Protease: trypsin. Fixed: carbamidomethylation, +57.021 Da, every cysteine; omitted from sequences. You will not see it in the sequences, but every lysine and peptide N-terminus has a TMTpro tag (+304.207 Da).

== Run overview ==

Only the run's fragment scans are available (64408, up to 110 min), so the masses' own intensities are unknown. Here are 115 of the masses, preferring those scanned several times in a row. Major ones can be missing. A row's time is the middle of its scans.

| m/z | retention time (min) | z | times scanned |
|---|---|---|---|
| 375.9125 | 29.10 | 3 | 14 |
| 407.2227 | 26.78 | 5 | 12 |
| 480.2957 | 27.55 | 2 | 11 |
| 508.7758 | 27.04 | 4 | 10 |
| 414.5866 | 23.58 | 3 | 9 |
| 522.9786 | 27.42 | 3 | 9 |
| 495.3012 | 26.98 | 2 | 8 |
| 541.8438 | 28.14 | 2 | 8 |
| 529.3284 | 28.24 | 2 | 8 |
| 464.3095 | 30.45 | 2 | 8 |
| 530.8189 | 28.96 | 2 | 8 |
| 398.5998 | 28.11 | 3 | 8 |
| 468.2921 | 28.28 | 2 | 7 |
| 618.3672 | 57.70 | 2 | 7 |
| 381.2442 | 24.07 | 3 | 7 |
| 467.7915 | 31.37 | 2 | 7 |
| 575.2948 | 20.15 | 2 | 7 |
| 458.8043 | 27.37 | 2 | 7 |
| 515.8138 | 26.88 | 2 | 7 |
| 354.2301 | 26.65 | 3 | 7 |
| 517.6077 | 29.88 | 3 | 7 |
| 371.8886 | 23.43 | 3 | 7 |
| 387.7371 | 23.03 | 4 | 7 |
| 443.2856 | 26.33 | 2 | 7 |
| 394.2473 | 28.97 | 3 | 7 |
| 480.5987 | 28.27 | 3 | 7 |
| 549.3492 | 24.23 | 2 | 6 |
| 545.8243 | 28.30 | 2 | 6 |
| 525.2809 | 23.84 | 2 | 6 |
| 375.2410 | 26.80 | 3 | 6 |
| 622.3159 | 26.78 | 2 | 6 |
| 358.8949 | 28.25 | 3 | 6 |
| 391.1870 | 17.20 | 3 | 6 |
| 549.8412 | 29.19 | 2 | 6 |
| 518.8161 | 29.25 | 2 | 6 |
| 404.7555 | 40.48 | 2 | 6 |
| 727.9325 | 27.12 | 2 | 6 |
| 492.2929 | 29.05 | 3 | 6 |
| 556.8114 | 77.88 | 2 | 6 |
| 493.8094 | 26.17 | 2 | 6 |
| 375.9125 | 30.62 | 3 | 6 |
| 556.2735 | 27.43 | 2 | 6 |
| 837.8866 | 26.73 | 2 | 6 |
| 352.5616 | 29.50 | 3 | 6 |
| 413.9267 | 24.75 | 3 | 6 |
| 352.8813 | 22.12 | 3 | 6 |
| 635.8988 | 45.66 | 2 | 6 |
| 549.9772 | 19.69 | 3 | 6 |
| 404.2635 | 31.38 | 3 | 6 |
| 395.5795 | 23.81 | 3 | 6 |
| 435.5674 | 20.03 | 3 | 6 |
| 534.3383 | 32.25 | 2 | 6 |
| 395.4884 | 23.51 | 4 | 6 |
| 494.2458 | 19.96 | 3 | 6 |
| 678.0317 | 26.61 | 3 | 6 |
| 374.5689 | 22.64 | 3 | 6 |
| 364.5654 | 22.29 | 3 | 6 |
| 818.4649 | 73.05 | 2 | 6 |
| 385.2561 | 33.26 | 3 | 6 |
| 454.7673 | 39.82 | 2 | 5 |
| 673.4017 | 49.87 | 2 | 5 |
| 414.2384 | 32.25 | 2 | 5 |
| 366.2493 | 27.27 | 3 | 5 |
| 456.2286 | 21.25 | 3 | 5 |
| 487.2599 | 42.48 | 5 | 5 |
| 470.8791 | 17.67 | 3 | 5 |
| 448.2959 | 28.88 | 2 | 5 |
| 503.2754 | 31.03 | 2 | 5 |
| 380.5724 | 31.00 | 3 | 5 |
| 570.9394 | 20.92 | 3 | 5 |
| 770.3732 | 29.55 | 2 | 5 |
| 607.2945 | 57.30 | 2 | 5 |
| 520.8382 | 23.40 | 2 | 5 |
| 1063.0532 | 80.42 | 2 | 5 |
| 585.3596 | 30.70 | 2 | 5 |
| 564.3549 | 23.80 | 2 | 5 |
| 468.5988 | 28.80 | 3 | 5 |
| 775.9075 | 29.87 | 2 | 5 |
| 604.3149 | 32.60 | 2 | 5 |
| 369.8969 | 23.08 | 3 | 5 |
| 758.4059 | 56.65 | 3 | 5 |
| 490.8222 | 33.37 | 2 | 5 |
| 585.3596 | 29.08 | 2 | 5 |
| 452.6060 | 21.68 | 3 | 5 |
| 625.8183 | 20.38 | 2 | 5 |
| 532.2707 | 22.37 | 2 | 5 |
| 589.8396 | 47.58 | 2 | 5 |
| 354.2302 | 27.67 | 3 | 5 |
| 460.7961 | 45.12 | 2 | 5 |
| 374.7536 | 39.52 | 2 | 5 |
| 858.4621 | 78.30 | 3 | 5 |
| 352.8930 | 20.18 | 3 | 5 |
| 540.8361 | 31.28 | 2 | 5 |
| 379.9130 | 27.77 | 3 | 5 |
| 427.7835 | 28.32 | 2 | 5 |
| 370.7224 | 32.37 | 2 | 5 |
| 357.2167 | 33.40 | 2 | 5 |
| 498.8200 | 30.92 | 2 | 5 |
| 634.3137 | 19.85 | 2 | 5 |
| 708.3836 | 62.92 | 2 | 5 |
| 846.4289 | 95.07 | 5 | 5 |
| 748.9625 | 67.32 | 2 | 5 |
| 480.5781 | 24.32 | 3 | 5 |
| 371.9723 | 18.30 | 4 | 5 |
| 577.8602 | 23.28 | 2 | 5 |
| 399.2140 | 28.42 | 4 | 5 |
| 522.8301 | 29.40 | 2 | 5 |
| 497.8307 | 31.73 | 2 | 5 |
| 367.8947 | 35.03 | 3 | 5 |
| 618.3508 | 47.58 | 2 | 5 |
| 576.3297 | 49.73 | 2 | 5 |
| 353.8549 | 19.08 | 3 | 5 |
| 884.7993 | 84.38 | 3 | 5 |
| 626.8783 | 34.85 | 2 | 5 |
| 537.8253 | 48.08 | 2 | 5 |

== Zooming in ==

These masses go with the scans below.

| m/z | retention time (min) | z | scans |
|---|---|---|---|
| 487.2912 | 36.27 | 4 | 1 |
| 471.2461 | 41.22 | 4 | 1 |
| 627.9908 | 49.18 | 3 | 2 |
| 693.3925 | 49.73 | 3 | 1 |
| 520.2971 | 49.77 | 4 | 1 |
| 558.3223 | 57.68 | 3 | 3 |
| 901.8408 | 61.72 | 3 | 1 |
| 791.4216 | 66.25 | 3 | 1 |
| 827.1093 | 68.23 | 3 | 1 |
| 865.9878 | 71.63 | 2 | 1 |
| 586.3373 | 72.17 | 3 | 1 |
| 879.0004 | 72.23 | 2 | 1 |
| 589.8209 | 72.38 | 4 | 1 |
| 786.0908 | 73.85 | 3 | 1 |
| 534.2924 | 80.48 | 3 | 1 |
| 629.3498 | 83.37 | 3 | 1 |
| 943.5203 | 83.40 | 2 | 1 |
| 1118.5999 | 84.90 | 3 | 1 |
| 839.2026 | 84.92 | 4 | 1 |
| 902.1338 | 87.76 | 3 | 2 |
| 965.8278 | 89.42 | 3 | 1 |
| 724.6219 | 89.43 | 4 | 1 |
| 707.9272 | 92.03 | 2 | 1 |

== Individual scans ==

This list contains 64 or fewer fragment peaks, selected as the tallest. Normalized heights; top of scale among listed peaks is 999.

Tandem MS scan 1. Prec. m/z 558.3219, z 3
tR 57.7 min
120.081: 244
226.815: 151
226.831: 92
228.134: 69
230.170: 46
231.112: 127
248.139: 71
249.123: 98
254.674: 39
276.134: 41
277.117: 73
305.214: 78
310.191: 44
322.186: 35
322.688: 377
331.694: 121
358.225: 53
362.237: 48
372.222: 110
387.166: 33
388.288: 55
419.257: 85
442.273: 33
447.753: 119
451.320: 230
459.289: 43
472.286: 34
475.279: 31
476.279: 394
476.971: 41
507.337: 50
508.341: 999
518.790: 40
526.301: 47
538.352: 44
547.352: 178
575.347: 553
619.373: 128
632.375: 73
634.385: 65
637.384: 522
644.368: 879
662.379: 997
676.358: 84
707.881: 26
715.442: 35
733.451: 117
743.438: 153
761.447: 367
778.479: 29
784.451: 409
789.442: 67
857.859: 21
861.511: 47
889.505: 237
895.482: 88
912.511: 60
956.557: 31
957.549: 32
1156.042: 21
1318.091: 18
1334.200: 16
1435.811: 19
Candidate: GGGVSVQFEGK 0.99
Fragment annotation:
ion	m/z
y_2+	508.341
b_5+	662.379
b_5-H2O+	644.368
b_4+	575.347
y_3+	637.384
y_4+	784.451
b_3+	476.279
b_6+	761.447
imm(F)	120.081
b_7+	889.505
y_1+	451.320
a_4+	547.352
b_6-H2O+	743.438
y_3-H2O+	619.373
y_5-H2O++	447.753
a_6+	733.451
int(FE-CO)	249.123
y_5-NH3+	895.482
b_2+	419.257
whole tag	305.214
int(FE)	277.117
int(QF-CO)	248.139
int(VQ)	228.134
a_5+	634.385
y_5+	912.511
b_1+	362.237
a_7+	861.511
y_3-H2O++	310.191
int(QF)	276.134
y_2++	254.674

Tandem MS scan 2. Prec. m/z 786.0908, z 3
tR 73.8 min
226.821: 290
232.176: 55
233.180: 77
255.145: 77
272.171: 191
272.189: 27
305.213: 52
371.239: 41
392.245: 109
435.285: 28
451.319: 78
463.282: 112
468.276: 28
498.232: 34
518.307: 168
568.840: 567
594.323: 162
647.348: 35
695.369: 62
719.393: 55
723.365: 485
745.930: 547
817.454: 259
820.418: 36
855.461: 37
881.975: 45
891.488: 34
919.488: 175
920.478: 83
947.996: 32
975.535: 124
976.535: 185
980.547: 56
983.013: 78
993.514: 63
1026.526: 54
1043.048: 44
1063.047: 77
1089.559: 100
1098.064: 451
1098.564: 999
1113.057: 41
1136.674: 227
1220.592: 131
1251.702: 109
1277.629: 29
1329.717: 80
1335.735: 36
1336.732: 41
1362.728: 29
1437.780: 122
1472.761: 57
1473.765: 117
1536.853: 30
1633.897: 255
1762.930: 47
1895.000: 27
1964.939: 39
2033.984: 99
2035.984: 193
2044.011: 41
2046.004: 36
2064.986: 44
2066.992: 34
Candidate: SAMEPVWN(deam)GKEFVPR 0.99
Fragment annotation:
ion	m/z
y_7++	568.840
b_4+	723.365
y_11++	817.454
y_11+	1633.897
y_7+	1136.674
y_2+	272.171
b_6+	919.488
y_4+	518.307
b_3+	594.323
b_8+	1220.592
y_9+	1437.780
b_2+	463.282
b_1+	392.245
y_8+	1251.702
y_14++	983.013
y_2-NH3+	255.145
b_12++	993.514
a_4+	695.369
y_9++	719.393
whole tag	305.213
y_12+	1762.930
y_12++	881.975
b_13++	1043.048
y_3+	371.239
b_10++	855.461
b_5+	820.418
y_5+	647.348
a_6+	891.488
int(PVWN(deam))	498.232
y_10+	1536.853
a_2+	435.285

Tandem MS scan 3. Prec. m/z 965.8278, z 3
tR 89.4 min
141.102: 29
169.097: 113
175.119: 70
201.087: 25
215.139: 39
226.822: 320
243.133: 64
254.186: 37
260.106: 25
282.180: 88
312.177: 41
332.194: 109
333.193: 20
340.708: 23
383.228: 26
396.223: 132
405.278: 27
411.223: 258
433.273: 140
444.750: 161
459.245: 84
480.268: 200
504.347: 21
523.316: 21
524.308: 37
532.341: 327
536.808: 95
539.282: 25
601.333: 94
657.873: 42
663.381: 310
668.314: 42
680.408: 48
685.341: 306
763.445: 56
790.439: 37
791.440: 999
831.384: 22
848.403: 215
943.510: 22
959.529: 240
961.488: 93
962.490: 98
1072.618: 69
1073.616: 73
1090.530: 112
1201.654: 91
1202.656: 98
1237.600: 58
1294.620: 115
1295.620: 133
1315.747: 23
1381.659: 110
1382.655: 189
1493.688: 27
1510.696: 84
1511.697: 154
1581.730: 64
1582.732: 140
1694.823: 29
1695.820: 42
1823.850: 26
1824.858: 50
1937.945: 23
Candidate: QVMQPAIELAESGFEIYPEFHR 0.99
Fragment annotation:
ion	m/z
b_4+	791.440
b_2+	532.341
b_3+	663.381
y_5+	685.341
int(PAIE)	411.223
b_6+	959.529
y_6+	848.403
y_12+ isotope	1511.697
b_1+	433.273
y_10+ isotope	1295.620
y_10+	1294.620
int(PA)	169.097
y_8+	1090.530
y_11+	1381.659
b_8+ isotope	1202.656
y_7+ isotope	962.490
y_7+	961.488
b_8+	1201.654
int(PAI)	282.180
y_12+	1510.696
y_3+	459.245
b_7+ isotope	1073.616
y_1+	175.119
b_7+	1072.618
int(IE)	243.133
y_13+	1581.730
y_9+	1237.600
a_4+	763.445
y_15+ isotope	1824.858
y_5-NH3+	668.314
y_14+ isotope	1695.820
y_2+	312.177
int(IE-CO)	215.139
int(PAIEL)	524.308
y_14+	1694.823
int(PA-CO)	141.102
a_1+	405.278
y_15+	1823.850
int(AE)	201.087
int(MQ)	260.106
y_6-NH3+	831.384
a_2+	504.347

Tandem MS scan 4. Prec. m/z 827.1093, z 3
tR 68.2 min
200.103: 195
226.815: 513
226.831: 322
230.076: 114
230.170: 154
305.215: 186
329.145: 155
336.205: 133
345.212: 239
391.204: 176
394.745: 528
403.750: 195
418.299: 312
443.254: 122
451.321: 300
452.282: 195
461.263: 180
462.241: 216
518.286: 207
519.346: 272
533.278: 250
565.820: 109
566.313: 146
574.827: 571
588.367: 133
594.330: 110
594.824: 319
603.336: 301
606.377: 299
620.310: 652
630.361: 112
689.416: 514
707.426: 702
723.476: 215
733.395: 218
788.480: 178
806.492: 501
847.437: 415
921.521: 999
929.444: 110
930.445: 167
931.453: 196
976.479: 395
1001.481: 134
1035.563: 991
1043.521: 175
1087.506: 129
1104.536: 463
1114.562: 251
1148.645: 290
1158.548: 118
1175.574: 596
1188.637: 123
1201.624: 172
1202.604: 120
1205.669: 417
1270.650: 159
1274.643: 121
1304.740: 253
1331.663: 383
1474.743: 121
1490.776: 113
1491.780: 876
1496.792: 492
Candidate: LTSTVDNLGVTQEN(deam)LAAANSR 0.50; or LTSTVDNLGVTQENLAAAN(deam)SR 0.20; or LTSTVDNLGVTQENLAAANSR isolated at M+1 0.15; or LTSTVDNLGVTQ(deam)ENLAAANSR 0.05
The 1 Da shift has two readings: isotope or deamidation.
Fragment annotation (top candidate):
ion	m/z
b_6+	921.521
b_7+	1035.563
b_4+	707.426
y_11+	1175.574
b_4-H2O+	689.416
b_5+	806.492
b_9+	1205.669
y_13+	1331.663
b_1+	418.299
b_3+	606.377
b_8+	1148.645
b_2+	519.346
b_10+	1304.740
whole tag	305.215
b_5-H2O+	788.480
int(VDN)	329.145
b_3-H2O+	588.367
b_9-NH3+	1188.637
y_12+	1274.643
y_11-NH3+	1158.548

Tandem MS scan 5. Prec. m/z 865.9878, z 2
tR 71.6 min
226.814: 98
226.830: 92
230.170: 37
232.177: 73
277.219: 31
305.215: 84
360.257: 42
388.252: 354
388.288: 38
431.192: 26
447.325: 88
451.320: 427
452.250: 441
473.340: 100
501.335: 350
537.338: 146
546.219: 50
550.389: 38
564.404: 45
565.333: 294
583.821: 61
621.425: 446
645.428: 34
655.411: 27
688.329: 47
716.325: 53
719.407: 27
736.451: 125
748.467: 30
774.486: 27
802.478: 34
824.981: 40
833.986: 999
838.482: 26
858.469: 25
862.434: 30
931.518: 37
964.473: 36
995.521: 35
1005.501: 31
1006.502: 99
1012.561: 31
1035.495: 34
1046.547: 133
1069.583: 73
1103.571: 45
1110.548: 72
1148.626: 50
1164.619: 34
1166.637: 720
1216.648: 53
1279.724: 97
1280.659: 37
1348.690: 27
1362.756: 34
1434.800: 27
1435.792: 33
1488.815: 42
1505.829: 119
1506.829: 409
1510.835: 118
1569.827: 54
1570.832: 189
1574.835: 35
Candidate: M(ox)IPGFEDGIK 0.99
Fragment annotation:
ion	m/z
precursor-CH4SO++	833.986
y_8+	1166.637
y_3+	621.425
b_1+	452.250
y_1+	451.320
b_2-CH4SO+	501.335
b_2+	565.333
a_2+	537.338
b_7-CH4SO+	1046.547
y_4+	736.451
y_9+	1279.724
whole tag	305.215
y_7+	1069.583
b_7+	1110.548
y_8++	583.821
b_9-CH4SO+	1216.648
y_8-H2O+	1148.626
int(PGFED)	546.219
b_8-CH4SO+	1103.571
y_2+	564.404
b_9+	1280.659
b_6-CH4SO+	931.518
b_6+	995.521
b_5-CH4SO+	802.478
y_6+	1012.561
b_4-CH4SO+	655.411
b_4+	719.407
int(PGFE)	431.192

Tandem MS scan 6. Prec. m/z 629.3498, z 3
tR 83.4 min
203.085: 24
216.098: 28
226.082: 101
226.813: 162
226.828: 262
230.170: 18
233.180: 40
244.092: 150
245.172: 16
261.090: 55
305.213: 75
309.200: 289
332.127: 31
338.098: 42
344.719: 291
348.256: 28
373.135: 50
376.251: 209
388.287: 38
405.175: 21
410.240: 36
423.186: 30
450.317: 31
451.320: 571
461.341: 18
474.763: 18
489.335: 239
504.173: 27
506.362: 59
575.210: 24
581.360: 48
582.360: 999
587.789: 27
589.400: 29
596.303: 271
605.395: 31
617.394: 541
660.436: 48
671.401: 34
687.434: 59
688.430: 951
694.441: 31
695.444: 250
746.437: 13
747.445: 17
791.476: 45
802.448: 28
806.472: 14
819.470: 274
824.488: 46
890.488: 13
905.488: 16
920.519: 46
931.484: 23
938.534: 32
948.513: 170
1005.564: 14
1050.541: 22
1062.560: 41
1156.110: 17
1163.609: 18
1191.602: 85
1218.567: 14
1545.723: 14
Candidate: ALQAMENEIMK 0.99
Fragment annotation:
ion	m/z
y_2+	582.360
b_4+	688.430
y_1+	451.320
b_3+	617.394
b_5+	819.470
y_3+	695.444
b_2+	489.335
b_1+	376.251
b_6+	948.513
int(EN)	244.092
int(EN-H2O)	226.082
b_8+	1191.602
whole tag	305.213
int(ME)	261.090
int(ENE)	373.135
a_4+	660.436
y_4+	824.488
y_5-H2O+	920.519
a_5+	791.476
b_7+	1062.560
b_4-NH3+	671.401
y_5+	938.534
int(AME)	332.127
a_3+	589.400
int(EN-CO)	216.098
a_1+	348.256
b_5-NH3+	802.448
int(MENE)	504.173
int(AM)	203.085
b_6-NH3+	931.484
y_6-NH3+	1050.541
a_2+	461.341
a_8+	1163.609
y_4-H2O+	806.472

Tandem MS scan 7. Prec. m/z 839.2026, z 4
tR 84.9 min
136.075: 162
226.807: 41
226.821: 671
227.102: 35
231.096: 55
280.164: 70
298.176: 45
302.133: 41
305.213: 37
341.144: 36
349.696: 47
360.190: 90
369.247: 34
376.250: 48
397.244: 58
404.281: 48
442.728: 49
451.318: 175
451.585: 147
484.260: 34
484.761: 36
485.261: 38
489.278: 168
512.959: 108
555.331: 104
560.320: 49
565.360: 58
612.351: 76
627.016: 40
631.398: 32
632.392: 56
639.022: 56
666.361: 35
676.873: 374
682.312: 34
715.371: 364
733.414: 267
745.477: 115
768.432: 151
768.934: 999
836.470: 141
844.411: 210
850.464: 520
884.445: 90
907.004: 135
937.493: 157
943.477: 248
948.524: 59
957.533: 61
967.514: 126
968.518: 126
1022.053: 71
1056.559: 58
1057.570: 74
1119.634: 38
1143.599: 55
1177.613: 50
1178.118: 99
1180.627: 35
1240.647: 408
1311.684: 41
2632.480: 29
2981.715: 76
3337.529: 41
Candidate: AWDKNELAYITEAPSLVEPENVTR 0.99
Fragment annotation:
ion	m/z
b_8++	768.934
b_9++	850.464
y_11+	1240.647
b_6++	676.873
y_6+	715.371
b_7++	733.414
y_8+	943.477
y_7+	844.411
y_4+	489.278
imm(Y)	136.075
b_10++	907.004
b_4++	555.331
b_5++	612.351
b_13++	1057.570
b_12++	1022.053
int(PSL-H2O)	280.164
b_11++	957.533
b_11-H2O++	948.524
int(PSLV)	397.244
y_9+	1056.559
y_10+	1143.599
int(TE)	231.096
b_1+	376.250
int(PSL)	298.176
y_12+	1311.684
int(TEA)	302.133
whole tag	305.213
int(PEN)	341.144
int(EP)	227.102
Probable second peptide in the scan: LVDLPGYGYAEVPEEMK, 3+, precursor 840.12. Ions: y_1+ 451.318, b_3+ 632.392, b_4+ 745.477, y_5+ 937.493, b_8+ 1119.634

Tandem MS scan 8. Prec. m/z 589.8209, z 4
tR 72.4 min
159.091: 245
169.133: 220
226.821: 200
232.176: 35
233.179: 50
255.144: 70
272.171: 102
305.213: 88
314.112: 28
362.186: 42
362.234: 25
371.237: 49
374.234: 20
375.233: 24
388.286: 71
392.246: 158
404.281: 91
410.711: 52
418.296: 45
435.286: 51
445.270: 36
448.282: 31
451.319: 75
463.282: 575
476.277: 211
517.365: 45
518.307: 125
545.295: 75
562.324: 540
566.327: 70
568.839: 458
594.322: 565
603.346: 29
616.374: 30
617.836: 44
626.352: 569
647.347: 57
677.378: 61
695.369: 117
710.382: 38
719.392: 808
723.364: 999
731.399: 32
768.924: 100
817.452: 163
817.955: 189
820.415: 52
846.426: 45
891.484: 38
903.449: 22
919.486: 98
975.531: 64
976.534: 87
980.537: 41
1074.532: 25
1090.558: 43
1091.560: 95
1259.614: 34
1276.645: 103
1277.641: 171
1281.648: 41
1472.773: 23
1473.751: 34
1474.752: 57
The same neutral mass as scan 2, at another charge. Recurring here: scan 2's b_6+, y_2+, y_3+, y_4+, y_5+, y_7++, y_9++ and y_11++.
Candidate: SAMEPVWN(deam)GKEFVPR 0.99
Fragment annotation:
ion	m/z
b_4+	723.364
y_9++	719.392
b_2+	463.282
y_8++	626.352
b_3+	594.322
y_7++	568.839
imm(W)	159.091
y_11++ isotope	817.955
y_11++	817.452
b_1+	392.246
y_4+	518.307
a_4+	695.369
y_2+	272.171
y_10++	768.924
b_6+	919.486
whole tag	305.213
a_3+	566.327
y_2-NH3+	255.144
y_5+	647.347
b_5+	820.415
a_2+	435.286
y_3+	371.237
y_8-NH3++	617.836
y_9-H2O++	710.382
a_6+	891.484
b_2-H2O+	445.270

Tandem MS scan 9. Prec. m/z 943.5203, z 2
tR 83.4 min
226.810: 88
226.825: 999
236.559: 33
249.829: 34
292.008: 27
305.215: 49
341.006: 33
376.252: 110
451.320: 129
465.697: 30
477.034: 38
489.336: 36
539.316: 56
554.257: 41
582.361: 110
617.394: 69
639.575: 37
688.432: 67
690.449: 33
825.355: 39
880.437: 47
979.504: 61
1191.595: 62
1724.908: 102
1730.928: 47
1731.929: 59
The same neutral mass as scan 6, at another charge and at about the same time. Shared peaks include scan 6's b_1+, b_2+, b_3+, b_4+, b_8+, y_1+ and y_2+.
Candidate: ALQAMENEIMK 0.99
Fragment annotation:
ion	m/z
y_1+	451.320
b_1+	376.252
y_2+	582.361
b_3+	617.394
b_4+	688.432
b_8+	1191.595
whole tag	305.215
b_2+	489.336

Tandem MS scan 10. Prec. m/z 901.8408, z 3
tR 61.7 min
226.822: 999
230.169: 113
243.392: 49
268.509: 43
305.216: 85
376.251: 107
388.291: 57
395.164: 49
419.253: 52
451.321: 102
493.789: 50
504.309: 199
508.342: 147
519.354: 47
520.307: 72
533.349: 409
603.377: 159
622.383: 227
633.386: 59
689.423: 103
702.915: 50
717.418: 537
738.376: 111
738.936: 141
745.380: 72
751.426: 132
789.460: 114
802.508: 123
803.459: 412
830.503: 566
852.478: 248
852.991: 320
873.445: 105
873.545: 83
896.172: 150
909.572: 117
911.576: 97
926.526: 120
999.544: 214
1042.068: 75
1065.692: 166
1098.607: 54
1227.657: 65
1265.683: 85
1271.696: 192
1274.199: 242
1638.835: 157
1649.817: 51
Candidate: SQLKPNEAEVFTENGK 0.99
Fragment annotation:
ion	m/z
b_9++	803.459
b_4++	533.349
b_10++	852.991
y_5+	852.478
y_3+	622.383
y_6+	999.544
b_4+	1065.692
y_12+	1638.835
precursor-NH3+++	896.172
y_2+	508.342
b_8++	738.936
y_4+	751.426
b_11++	926.526
y_1+	451.321
whole tag	305.216
b_2+	520.307
y_8+	1227.657
b_3+	633.386
y_7+	1098.607

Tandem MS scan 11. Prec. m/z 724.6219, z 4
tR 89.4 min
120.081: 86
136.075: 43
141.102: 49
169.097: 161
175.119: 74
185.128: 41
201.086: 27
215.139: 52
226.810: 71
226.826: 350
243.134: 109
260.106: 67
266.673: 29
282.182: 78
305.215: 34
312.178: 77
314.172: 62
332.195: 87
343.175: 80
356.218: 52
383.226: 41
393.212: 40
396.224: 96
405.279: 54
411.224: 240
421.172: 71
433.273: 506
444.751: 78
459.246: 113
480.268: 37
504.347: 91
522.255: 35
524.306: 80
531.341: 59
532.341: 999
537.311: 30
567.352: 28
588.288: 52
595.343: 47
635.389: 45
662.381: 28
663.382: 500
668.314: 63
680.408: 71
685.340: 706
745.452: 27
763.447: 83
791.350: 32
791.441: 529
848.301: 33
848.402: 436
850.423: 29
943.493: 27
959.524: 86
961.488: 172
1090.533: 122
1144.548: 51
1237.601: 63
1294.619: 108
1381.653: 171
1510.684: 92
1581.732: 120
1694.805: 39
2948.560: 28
The same neutral mass as scan 3, at another charge and at about the same time. Shared peaks include scan 3's y_7+, y_8+, y_9+, y_10+, y_11+, y_12+, y_13+ and y_14+.
Candidate: QVMQPAIELAESGFEIYPEFHR 0.99
Fragment annotation:
ion	m/z
b_2+	532.341
y_5+	685.340
b_4+	791.441
b_1+	433.273
b_3+	663.382
y_6+	848.402
int(PAIE)	411.224
y_7+	961.488
y_11+	1381.653
int(PA)	169.097
y_8+	1090.533
y_13+	1581.732
y_3+	459.246
int(IE)	243.134
y_10+	1294.619
y_12+	1510.684
a_2+	504.347
b_6+	959.524
imm(F)	120.081
a_4+	763.447
int(PAIEL)	524.306
y_5++	343.175
int(PAI)	282.182
y_2+	312.178
y_1+	175.119
int(ESGF)	421.172
int(MQ)	260.106
y_9+	1237.601
y_5-NH3+	668.314
int(AIE)	314.172
a_1+	405.279
y_4+	588.288
int(IE-CO)	215.139
int(IEL)	356.218
int(PA-CO)	141.102
int(PAIELA)	595.343
a_3+	635.389
imm(Y)	136.075
int(AI)	185.128
y_14+	1694.805
whole tag	305.215
int(AE)	201.086

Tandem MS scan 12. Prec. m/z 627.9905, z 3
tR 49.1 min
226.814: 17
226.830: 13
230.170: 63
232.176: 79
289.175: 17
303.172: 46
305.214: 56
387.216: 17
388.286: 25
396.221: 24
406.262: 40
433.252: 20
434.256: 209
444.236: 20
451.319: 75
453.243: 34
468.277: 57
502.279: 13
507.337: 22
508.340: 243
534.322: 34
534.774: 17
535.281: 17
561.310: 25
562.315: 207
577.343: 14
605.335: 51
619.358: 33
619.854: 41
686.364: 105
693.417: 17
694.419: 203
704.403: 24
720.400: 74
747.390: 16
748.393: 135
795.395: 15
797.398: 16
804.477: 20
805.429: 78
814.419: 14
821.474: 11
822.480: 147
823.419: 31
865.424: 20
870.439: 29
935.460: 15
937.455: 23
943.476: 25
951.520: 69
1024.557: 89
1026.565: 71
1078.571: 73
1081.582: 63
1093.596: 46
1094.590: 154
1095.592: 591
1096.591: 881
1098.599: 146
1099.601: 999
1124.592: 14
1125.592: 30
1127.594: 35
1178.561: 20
Candidate: YHVSNYQPSPMVR 0.90
Fragment annotation:
ion	m/z
y_6+	686.364
b_1+	468.277
whole tag	305.214
b_2+	605.335
b_2++	303.172
b_5++	453.243
b_3+	704.403
b_4++	396.221
b_5-H2O++	444.236
y_10+	1178.561
b_4-H2O++	387.216
b_6++	534.774
y_7-NH3+	797.398
y_7+	814.419
a_2+	577.343
y_4+	502.279

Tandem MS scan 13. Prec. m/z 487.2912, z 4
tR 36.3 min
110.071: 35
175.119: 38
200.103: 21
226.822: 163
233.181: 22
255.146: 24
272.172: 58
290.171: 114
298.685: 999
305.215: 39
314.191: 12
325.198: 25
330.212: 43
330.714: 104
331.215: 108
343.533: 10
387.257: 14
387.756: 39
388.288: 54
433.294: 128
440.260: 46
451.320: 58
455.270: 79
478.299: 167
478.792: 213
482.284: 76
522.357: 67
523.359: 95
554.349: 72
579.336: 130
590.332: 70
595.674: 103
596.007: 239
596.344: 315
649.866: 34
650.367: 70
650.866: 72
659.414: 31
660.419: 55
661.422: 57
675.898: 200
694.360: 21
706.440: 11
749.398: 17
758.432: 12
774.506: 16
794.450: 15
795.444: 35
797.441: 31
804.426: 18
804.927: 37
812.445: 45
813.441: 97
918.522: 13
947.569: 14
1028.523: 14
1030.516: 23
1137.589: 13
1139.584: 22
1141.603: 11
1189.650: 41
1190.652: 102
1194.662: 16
Candidate: QKLEQDPARPR 0.98
Fragment annotation:
ion	m/z
y_5++	298.685
b_6++	675.898
y_5-NH3+	579.336
b_2++	433.294
y_5-NH3++	290.171
y_4-NH3+	482.284
b_4++	554.349
y_2+	272.172
whole tag	305.215
y_1+	175.119
int(PAR)	325.198
y_2-NH3+	255.146
y_6-NH3+	694.360

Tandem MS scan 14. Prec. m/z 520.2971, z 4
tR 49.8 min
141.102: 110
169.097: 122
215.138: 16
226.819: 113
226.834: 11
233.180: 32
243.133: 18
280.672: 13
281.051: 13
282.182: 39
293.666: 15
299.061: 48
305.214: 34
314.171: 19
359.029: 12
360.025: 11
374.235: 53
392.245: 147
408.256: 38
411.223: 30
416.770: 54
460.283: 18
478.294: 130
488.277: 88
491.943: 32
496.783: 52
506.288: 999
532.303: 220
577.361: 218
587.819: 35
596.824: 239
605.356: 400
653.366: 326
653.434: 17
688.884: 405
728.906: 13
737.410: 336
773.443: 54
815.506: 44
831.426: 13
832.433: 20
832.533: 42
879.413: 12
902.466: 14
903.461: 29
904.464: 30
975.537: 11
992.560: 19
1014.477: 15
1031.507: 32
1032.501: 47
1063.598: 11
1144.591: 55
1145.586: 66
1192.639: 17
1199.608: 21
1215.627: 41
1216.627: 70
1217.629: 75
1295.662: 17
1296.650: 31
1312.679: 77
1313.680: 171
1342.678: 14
Candidate: SNVPALEACPQKR 0.99
Fragment annotation:
ion	m/z
b_2+	506.288
y_9++	688.884
b_3+	605.356
y_10++	737.410
y_8++	653.366
y_7++	596.824
y_6++	532.303
a_3+	577.361
b_1+	392.245
a_2+	478.294
int(PA)	169.097
int(PA-CO)	141.102
b_2-H2O+	488.277
y_4++	416.770
b_5+	773.443
y_5++	496.783
y_4-NH3+	815.506
y_4+	832.533
int(PAL)	282.182
y_4-NH3++	408.256
y_7-H2O++	587.819
whole tag	305.214
y_10+++	491.943
int(PALE)	411.223
int(ALE)	314.171
y_5+	992.560
int(LE)	243.133
y_7+	1192.639
int(LE-CO)	215.138
y_5-NH3+	975.537
y_6+	1063.598

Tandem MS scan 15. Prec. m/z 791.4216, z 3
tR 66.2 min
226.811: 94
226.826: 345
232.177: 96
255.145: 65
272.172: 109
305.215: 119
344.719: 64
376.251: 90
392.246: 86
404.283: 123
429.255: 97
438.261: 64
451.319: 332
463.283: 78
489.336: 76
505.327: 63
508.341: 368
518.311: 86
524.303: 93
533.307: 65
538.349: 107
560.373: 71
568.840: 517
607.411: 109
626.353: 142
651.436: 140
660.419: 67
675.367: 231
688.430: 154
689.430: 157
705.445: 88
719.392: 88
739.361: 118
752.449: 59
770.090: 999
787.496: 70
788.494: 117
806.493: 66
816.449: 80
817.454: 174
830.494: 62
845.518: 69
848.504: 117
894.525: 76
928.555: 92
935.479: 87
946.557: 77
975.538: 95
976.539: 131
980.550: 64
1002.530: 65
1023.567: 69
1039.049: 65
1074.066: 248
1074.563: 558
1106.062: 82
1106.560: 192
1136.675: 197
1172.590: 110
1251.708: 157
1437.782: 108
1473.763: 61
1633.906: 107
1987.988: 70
Compared with scan 8, this peptide measures about 15.99 Da heavier. Shared peaks include that scan's b_1+, b_2+, y_2+, y_4+, y_7++, y_8++, y_9++ and y_11++. Shifted by that mass: that scan's b_4+ to 739.361, b_6+ to 935.479.
Candidate: SAM(ox)EPVWN(deam)GKEFVPR 0.99
Fragment annotation:
ion	m/z
precursor-CH4SO+++	770.090
y_7++	568.840
b_4-CH4SO+	675.367
y_7+	1136.675
y_11++	817.454
y_8+	1251.708
y_8++	626.353
whole tag	305.215
b_4+	739.361
b_8-CH4SO+	1172.590
y_2+	272.172
y_9+	1437.782
y_11+	1633.906
y_9++	719.392
b_6+	935.479
y_4+	518.311
b_1+	392.246
b_2+	463.283
y_2-NH3+	255.145

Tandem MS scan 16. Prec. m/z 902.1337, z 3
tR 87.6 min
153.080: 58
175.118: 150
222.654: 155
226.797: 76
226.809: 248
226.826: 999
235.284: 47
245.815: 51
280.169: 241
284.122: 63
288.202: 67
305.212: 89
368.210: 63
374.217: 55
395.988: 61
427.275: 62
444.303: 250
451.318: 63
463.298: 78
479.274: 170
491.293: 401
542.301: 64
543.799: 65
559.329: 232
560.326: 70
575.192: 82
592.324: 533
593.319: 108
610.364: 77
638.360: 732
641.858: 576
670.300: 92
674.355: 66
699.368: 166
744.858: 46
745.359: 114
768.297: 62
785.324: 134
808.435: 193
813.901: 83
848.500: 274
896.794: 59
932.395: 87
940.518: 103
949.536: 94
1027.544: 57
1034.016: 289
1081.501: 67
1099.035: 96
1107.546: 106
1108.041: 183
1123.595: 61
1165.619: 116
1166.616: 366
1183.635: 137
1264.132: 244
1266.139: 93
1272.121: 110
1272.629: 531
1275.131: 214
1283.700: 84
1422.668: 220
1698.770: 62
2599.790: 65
Candidate: WFPLTENDDVPEGLLDDRLR 0.99
Fragment annotation:
ion	m/z
b_2+	638.360
y_11++	641.858
y_10++	592.324
b_1+	491.293
y_10-NH3+	1166.616
y_18++	1034.016
b_4+	848.500
y_3+	444.303
y_4++	280.169
y_4+	559.329
b_9+	1422.668
y_19++ isotope	1108.041
y_8++	479.274
y_12++	699.368
y_3++	222.654
y_1+	175.118
y_10+	1183.635
y_10-H2O+	1165.619
y_19++	1107.546
y_8-NH3+	940.518
y_19-NH3++	1099.035
b_5+	949.536
int(PLTEND)	670.300
whole tag	305.212
y_14++	813.901
a_1+	463.298
a_2+	610.364
y_2+	288.202
y_5+	674.355
y_9++	543.799
y_4-NH3+	542.301
int(PEG)	284.122
y_3-NH3+	427.275

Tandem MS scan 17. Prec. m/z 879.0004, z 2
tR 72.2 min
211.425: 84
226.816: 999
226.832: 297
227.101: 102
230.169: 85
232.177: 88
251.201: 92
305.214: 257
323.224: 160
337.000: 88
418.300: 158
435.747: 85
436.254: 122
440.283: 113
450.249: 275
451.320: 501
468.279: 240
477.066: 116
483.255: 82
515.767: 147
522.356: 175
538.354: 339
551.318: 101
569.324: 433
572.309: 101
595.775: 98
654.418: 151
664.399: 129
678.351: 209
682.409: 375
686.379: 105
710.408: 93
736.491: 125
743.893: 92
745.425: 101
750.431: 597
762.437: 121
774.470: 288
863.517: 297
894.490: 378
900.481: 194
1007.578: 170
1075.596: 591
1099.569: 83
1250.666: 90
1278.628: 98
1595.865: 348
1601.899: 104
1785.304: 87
Candidate: YTLPDLPDSK 0.99
Fragment annotation:
ion	m/z
y_4+	750.431
y_7+	1075.596
y_1+	451.320
b_2+	569.324
b_5+	894.490
b_3+	682.409
y_2+	538.354
y_5+	863.517
whole tag	305.214
b_1+	468.279
b_6+	1007.578
a_3+	654.418
b_3-H2O+	664.399
a_1+	440.283
b_2-H2O+	551.318

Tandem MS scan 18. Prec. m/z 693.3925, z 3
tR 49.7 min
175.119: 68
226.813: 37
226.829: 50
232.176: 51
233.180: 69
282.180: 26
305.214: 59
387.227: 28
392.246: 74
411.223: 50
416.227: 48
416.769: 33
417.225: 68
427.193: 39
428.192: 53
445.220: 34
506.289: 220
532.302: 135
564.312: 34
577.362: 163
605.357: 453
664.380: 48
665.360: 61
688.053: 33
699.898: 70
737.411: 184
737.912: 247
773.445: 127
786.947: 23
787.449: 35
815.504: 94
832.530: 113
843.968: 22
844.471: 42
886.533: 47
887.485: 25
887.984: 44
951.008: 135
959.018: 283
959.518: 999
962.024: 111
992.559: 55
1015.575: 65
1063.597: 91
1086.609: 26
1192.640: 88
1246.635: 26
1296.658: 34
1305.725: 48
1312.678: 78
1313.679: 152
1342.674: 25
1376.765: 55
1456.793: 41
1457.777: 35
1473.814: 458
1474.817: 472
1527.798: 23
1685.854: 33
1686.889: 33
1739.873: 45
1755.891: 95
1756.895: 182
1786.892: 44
The same neutral mass as scan 14, at another charge and at about the same time. Recurring here: scan 14's b_5+, y_4+, y_4++, y_5+, y_6+, y_6++, y_7+ and y_10++.
Candidate: SNVPALEACPQKR 0.99
Fragment annotation:
ion	m/z
y_10+ isotope	1474.817
y_10+	1473.814
b_3+	605.357
y_10++ isotope	737.912
b_2+	506.289
y_10++	737.411
a_3+	577.362
y_6++	532.302
b_5+	773.445
y_4+	832.530
y_4-NH3+	815.504
y_6+	1063.597
y_7+	1192.640
b_1+	392.246
y_1+	175.119
b_7+	1015.575
whole tag	305.214
y_5+	992.559
y_9+	1376.765
int(PALE)	411.223
y_8+	1305.725
b_6+	886.533
y_12++ isotope	844.471
y_10-NH3+	1456.793
y_11++ isotope	787.449
y_4++	416.769
b_9+	1246.635
int(PAL)	282.180
b_8+	1086.609
y_11++	786.947
y_12++	843.968

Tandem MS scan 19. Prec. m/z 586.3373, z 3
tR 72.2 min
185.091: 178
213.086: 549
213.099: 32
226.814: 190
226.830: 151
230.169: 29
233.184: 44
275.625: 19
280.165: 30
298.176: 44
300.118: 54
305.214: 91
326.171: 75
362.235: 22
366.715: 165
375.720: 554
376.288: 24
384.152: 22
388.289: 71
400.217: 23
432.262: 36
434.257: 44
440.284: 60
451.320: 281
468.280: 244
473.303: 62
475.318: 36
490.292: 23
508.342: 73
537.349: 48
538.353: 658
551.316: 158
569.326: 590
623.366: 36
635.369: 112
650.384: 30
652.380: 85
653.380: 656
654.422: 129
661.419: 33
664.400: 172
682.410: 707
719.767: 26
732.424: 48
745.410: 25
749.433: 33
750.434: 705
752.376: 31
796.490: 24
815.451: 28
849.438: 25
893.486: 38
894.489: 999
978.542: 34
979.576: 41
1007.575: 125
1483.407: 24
Same neutral mass as scan 17, in a different charge state and at about the same time. Shared peaks include that scan's b_1+, b_2+, b_3+, b_5+, b_6+, y_1+, y_2+ and y_4+.
Candidate: YTLPDLPDSK 0.99
Fragment annotation:
ion	m/z
b_5+	894.489
b_3+	682.410
y_4+	750.434
y_2+	538.353
y_3+	653.380
b_2+	569.326
y_4++	375.720
int(PD)	213.086
y_1+	451.320
b_1+	468.280
int(PD-CO)	185.091
b_3-H2O+	664.400
y_4-H2O++	366.715
b_2-H2O+	551.316
a_3+	654.422
b_6+	1007.575
y_3-H2O+	635.369
whole tag	305.214
int(LPD)	326.171
a_1+	440.284
int(PDS)	300.118
y_4-H2O+	732.424
a_6+	979.576
y_5++	432.262
y_6+	978.542

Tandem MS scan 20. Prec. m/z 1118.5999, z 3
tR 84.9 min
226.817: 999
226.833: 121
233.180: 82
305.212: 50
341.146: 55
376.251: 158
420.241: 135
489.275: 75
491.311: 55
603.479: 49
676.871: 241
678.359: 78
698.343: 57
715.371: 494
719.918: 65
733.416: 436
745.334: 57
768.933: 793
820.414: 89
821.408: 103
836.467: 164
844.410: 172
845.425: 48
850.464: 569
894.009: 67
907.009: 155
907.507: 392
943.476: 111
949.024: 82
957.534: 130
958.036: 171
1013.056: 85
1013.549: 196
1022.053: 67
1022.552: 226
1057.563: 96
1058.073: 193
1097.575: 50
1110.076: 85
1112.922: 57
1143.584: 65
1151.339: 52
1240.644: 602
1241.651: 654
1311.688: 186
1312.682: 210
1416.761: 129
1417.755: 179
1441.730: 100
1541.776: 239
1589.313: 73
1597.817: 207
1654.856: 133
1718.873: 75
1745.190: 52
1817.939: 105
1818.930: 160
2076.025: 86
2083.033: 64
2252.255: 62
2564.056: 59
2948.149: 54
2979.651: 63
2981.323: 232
The same neutral mass as scan 7, in a different charge state and at about the same time. Recurring here: scan 7's b_13++, y_4+, y_6+, y_7+, y_8+, y_10+, y_11+ and y_12+.
Candidate: AWDKNELAYITEAPSLVEPENVTR 0.99
Fragment annotation:
ion	m/z
b_8++	768.933
y_11+ isotope	1241.651
y_11+	1240.644
b_9++	850.464
y_6+	715.371
b_7++	733.416
b_6++	676.871
y_14+	1541.776
y_12+ isotope	1312.682
b_12-NH3++	1013.549
b_13++ isotope	1058.073
y_12+	1311.688
y_7+	844.410
b_11++ isotope	958.036
y_16+ isotope	1818.930
b_1+	376.251
b_10++	907.009
y_15+	1654.856
b_11++	957.534
y_8+	943.476
y_16+	1817.939
b_13++	1057.563
b_12-H2O++	1013.056
b_11-NH3++	949.024
y_4+	489.275
b_12++	1022.053
y_10+	1143.584
y_6-NH3+	698.343
precursor-NH3+++	1112.922
int(PEN)	341.146
whole tag	305.212
b_14-NH3++	1097.575

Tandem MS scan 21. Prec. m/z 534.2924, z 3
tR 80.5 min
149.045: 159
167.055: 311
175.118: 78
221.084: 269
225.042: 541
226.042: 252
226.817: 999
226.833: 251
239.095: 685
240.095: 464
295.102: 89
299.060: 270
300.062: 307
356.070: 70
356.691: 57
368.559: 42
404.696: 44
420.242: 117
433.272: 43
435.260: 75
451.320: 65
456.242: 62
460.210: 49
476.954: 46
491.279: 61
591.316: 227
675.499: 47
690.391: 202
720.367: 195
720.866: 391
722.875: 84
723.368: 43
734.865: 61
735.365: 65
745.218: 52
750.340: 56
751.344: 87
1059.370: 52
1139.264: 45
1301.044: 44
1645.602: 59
Candidate: none found

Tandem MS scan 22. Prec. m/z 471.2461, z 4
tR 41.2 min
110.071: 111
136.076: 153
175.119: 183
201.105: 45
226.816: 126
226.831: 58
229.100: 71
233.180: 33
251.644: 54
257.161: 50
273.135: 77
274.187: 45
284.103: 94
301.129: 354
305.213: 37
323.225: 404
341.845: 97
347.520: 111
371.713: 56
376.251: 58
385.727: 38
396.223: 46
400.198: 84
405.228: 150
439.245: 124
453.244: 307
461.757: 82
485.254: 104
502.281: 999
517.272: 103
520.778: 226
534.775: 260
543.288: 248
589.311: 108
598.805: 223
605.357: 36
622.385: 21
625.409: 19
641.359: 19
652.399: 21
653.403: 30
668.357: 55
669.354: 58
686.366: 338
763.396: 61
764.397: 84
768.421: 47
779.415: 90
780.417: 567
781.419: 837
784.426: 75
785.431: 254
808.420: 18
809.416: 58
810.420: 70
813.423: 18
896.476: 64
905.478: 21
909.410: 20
The same neutral mass as scan 12, in a different charge state, but 8 min earlier. Shared peaks include that scan's b_4++, b_5++, b_6++, y_4+ and y_6+.
Candidate: YHVSNYQPSPMVR 0.99
Fragment annotation:
ion	m/z
y_4+	502.281
y_6+	686.366
b_5++	453.244
b_6++	534.775
b_7++	598.805
y_1+	175.119
imm(Y)	136.076
y_3+	405.228
imm(H)	110.071
y_5+	589.311
y_4-NH3+	485.254
y_6-H2O+	668.357
y_4++	251.644
y_2-NH3+	257.161
b_4++	396.223
y_2+	274.187
whole tag	305.213
b_5+	905.478

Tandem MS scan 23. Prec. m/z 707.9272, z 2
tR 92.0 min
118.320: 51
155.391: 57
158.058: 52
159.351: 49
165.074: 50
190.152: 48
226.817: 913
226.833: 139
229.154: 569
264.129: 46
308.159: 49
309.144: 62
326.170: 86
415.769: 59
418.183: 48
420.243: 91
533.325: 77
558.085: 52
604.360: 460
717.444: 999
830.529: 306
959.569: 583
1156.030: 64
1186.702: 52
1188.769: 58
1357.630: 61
Candidate: DLALIEINPL 0.99
Fragment annotation:
ion	m/z
b_4+	717.444
b_6+	959.569
y_2+	229.154
b_3+	604.360
b_5+	830.529
b_1+	420.243
y_3-NH3+	326.170
b_2+	533.325
b_8+	1186.702

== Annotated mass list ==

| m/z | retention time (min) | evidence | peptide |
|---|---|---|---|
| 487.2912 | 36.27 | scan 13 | QKLEQDPARPR |
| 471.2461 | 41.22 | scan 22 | YHVSNYQPSPMVR |
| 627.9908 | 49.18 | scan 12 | YHVSNYQPSPMVR |
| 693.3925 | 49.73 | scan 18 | SNVPALEACPQKR |
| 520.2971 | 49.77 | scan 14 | SNVPALEACPQKR |
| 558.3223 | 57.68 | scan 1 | GGGVSVQFEGK |
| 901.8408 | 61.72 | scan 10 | SQLKPNEAEVFTENGK |
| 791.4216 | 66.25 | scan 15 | SAM(ox)EPVWN(deam)GKEFVPR |
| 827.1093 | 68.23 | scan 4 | LTSTVDNLGVTQEN(deam)LAAANSR (uncertain) |
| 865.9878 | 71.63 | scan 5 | M(ox)IPGFEDGIK |
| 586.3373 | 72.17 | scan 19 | YTLPDLPDSK |
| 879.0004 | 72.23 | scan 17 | YTLPDLPDSK |
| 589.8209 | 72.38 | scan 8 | SAMEPVWN(deam)GKEFVPR |
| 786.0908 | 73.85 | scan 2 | SAMEPVWN(deam)GKEFVPR |
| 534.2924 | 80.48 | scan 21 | unassigned |
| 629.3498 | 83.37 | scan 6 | ALQAMENEIMK |
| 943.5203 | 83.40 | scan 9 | ALQAMENEIMK |
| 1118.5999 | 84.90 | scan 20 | AWDKNELAYITEAPSLVEPENVTR |
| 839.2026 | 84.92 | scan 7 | AWDKNELAYITEAPSLVEPENVTR |
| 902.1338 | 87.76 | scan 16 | WFPLTENDDVPEGLLDDRLR |
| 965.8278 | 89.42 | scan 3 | QVMQPAIELAESGFEIYPEFHR |
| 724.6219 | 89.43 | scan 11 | QVMQPAIELAESGFEIYPEFHR |
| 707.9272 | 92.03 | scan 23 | DLALIEINPL |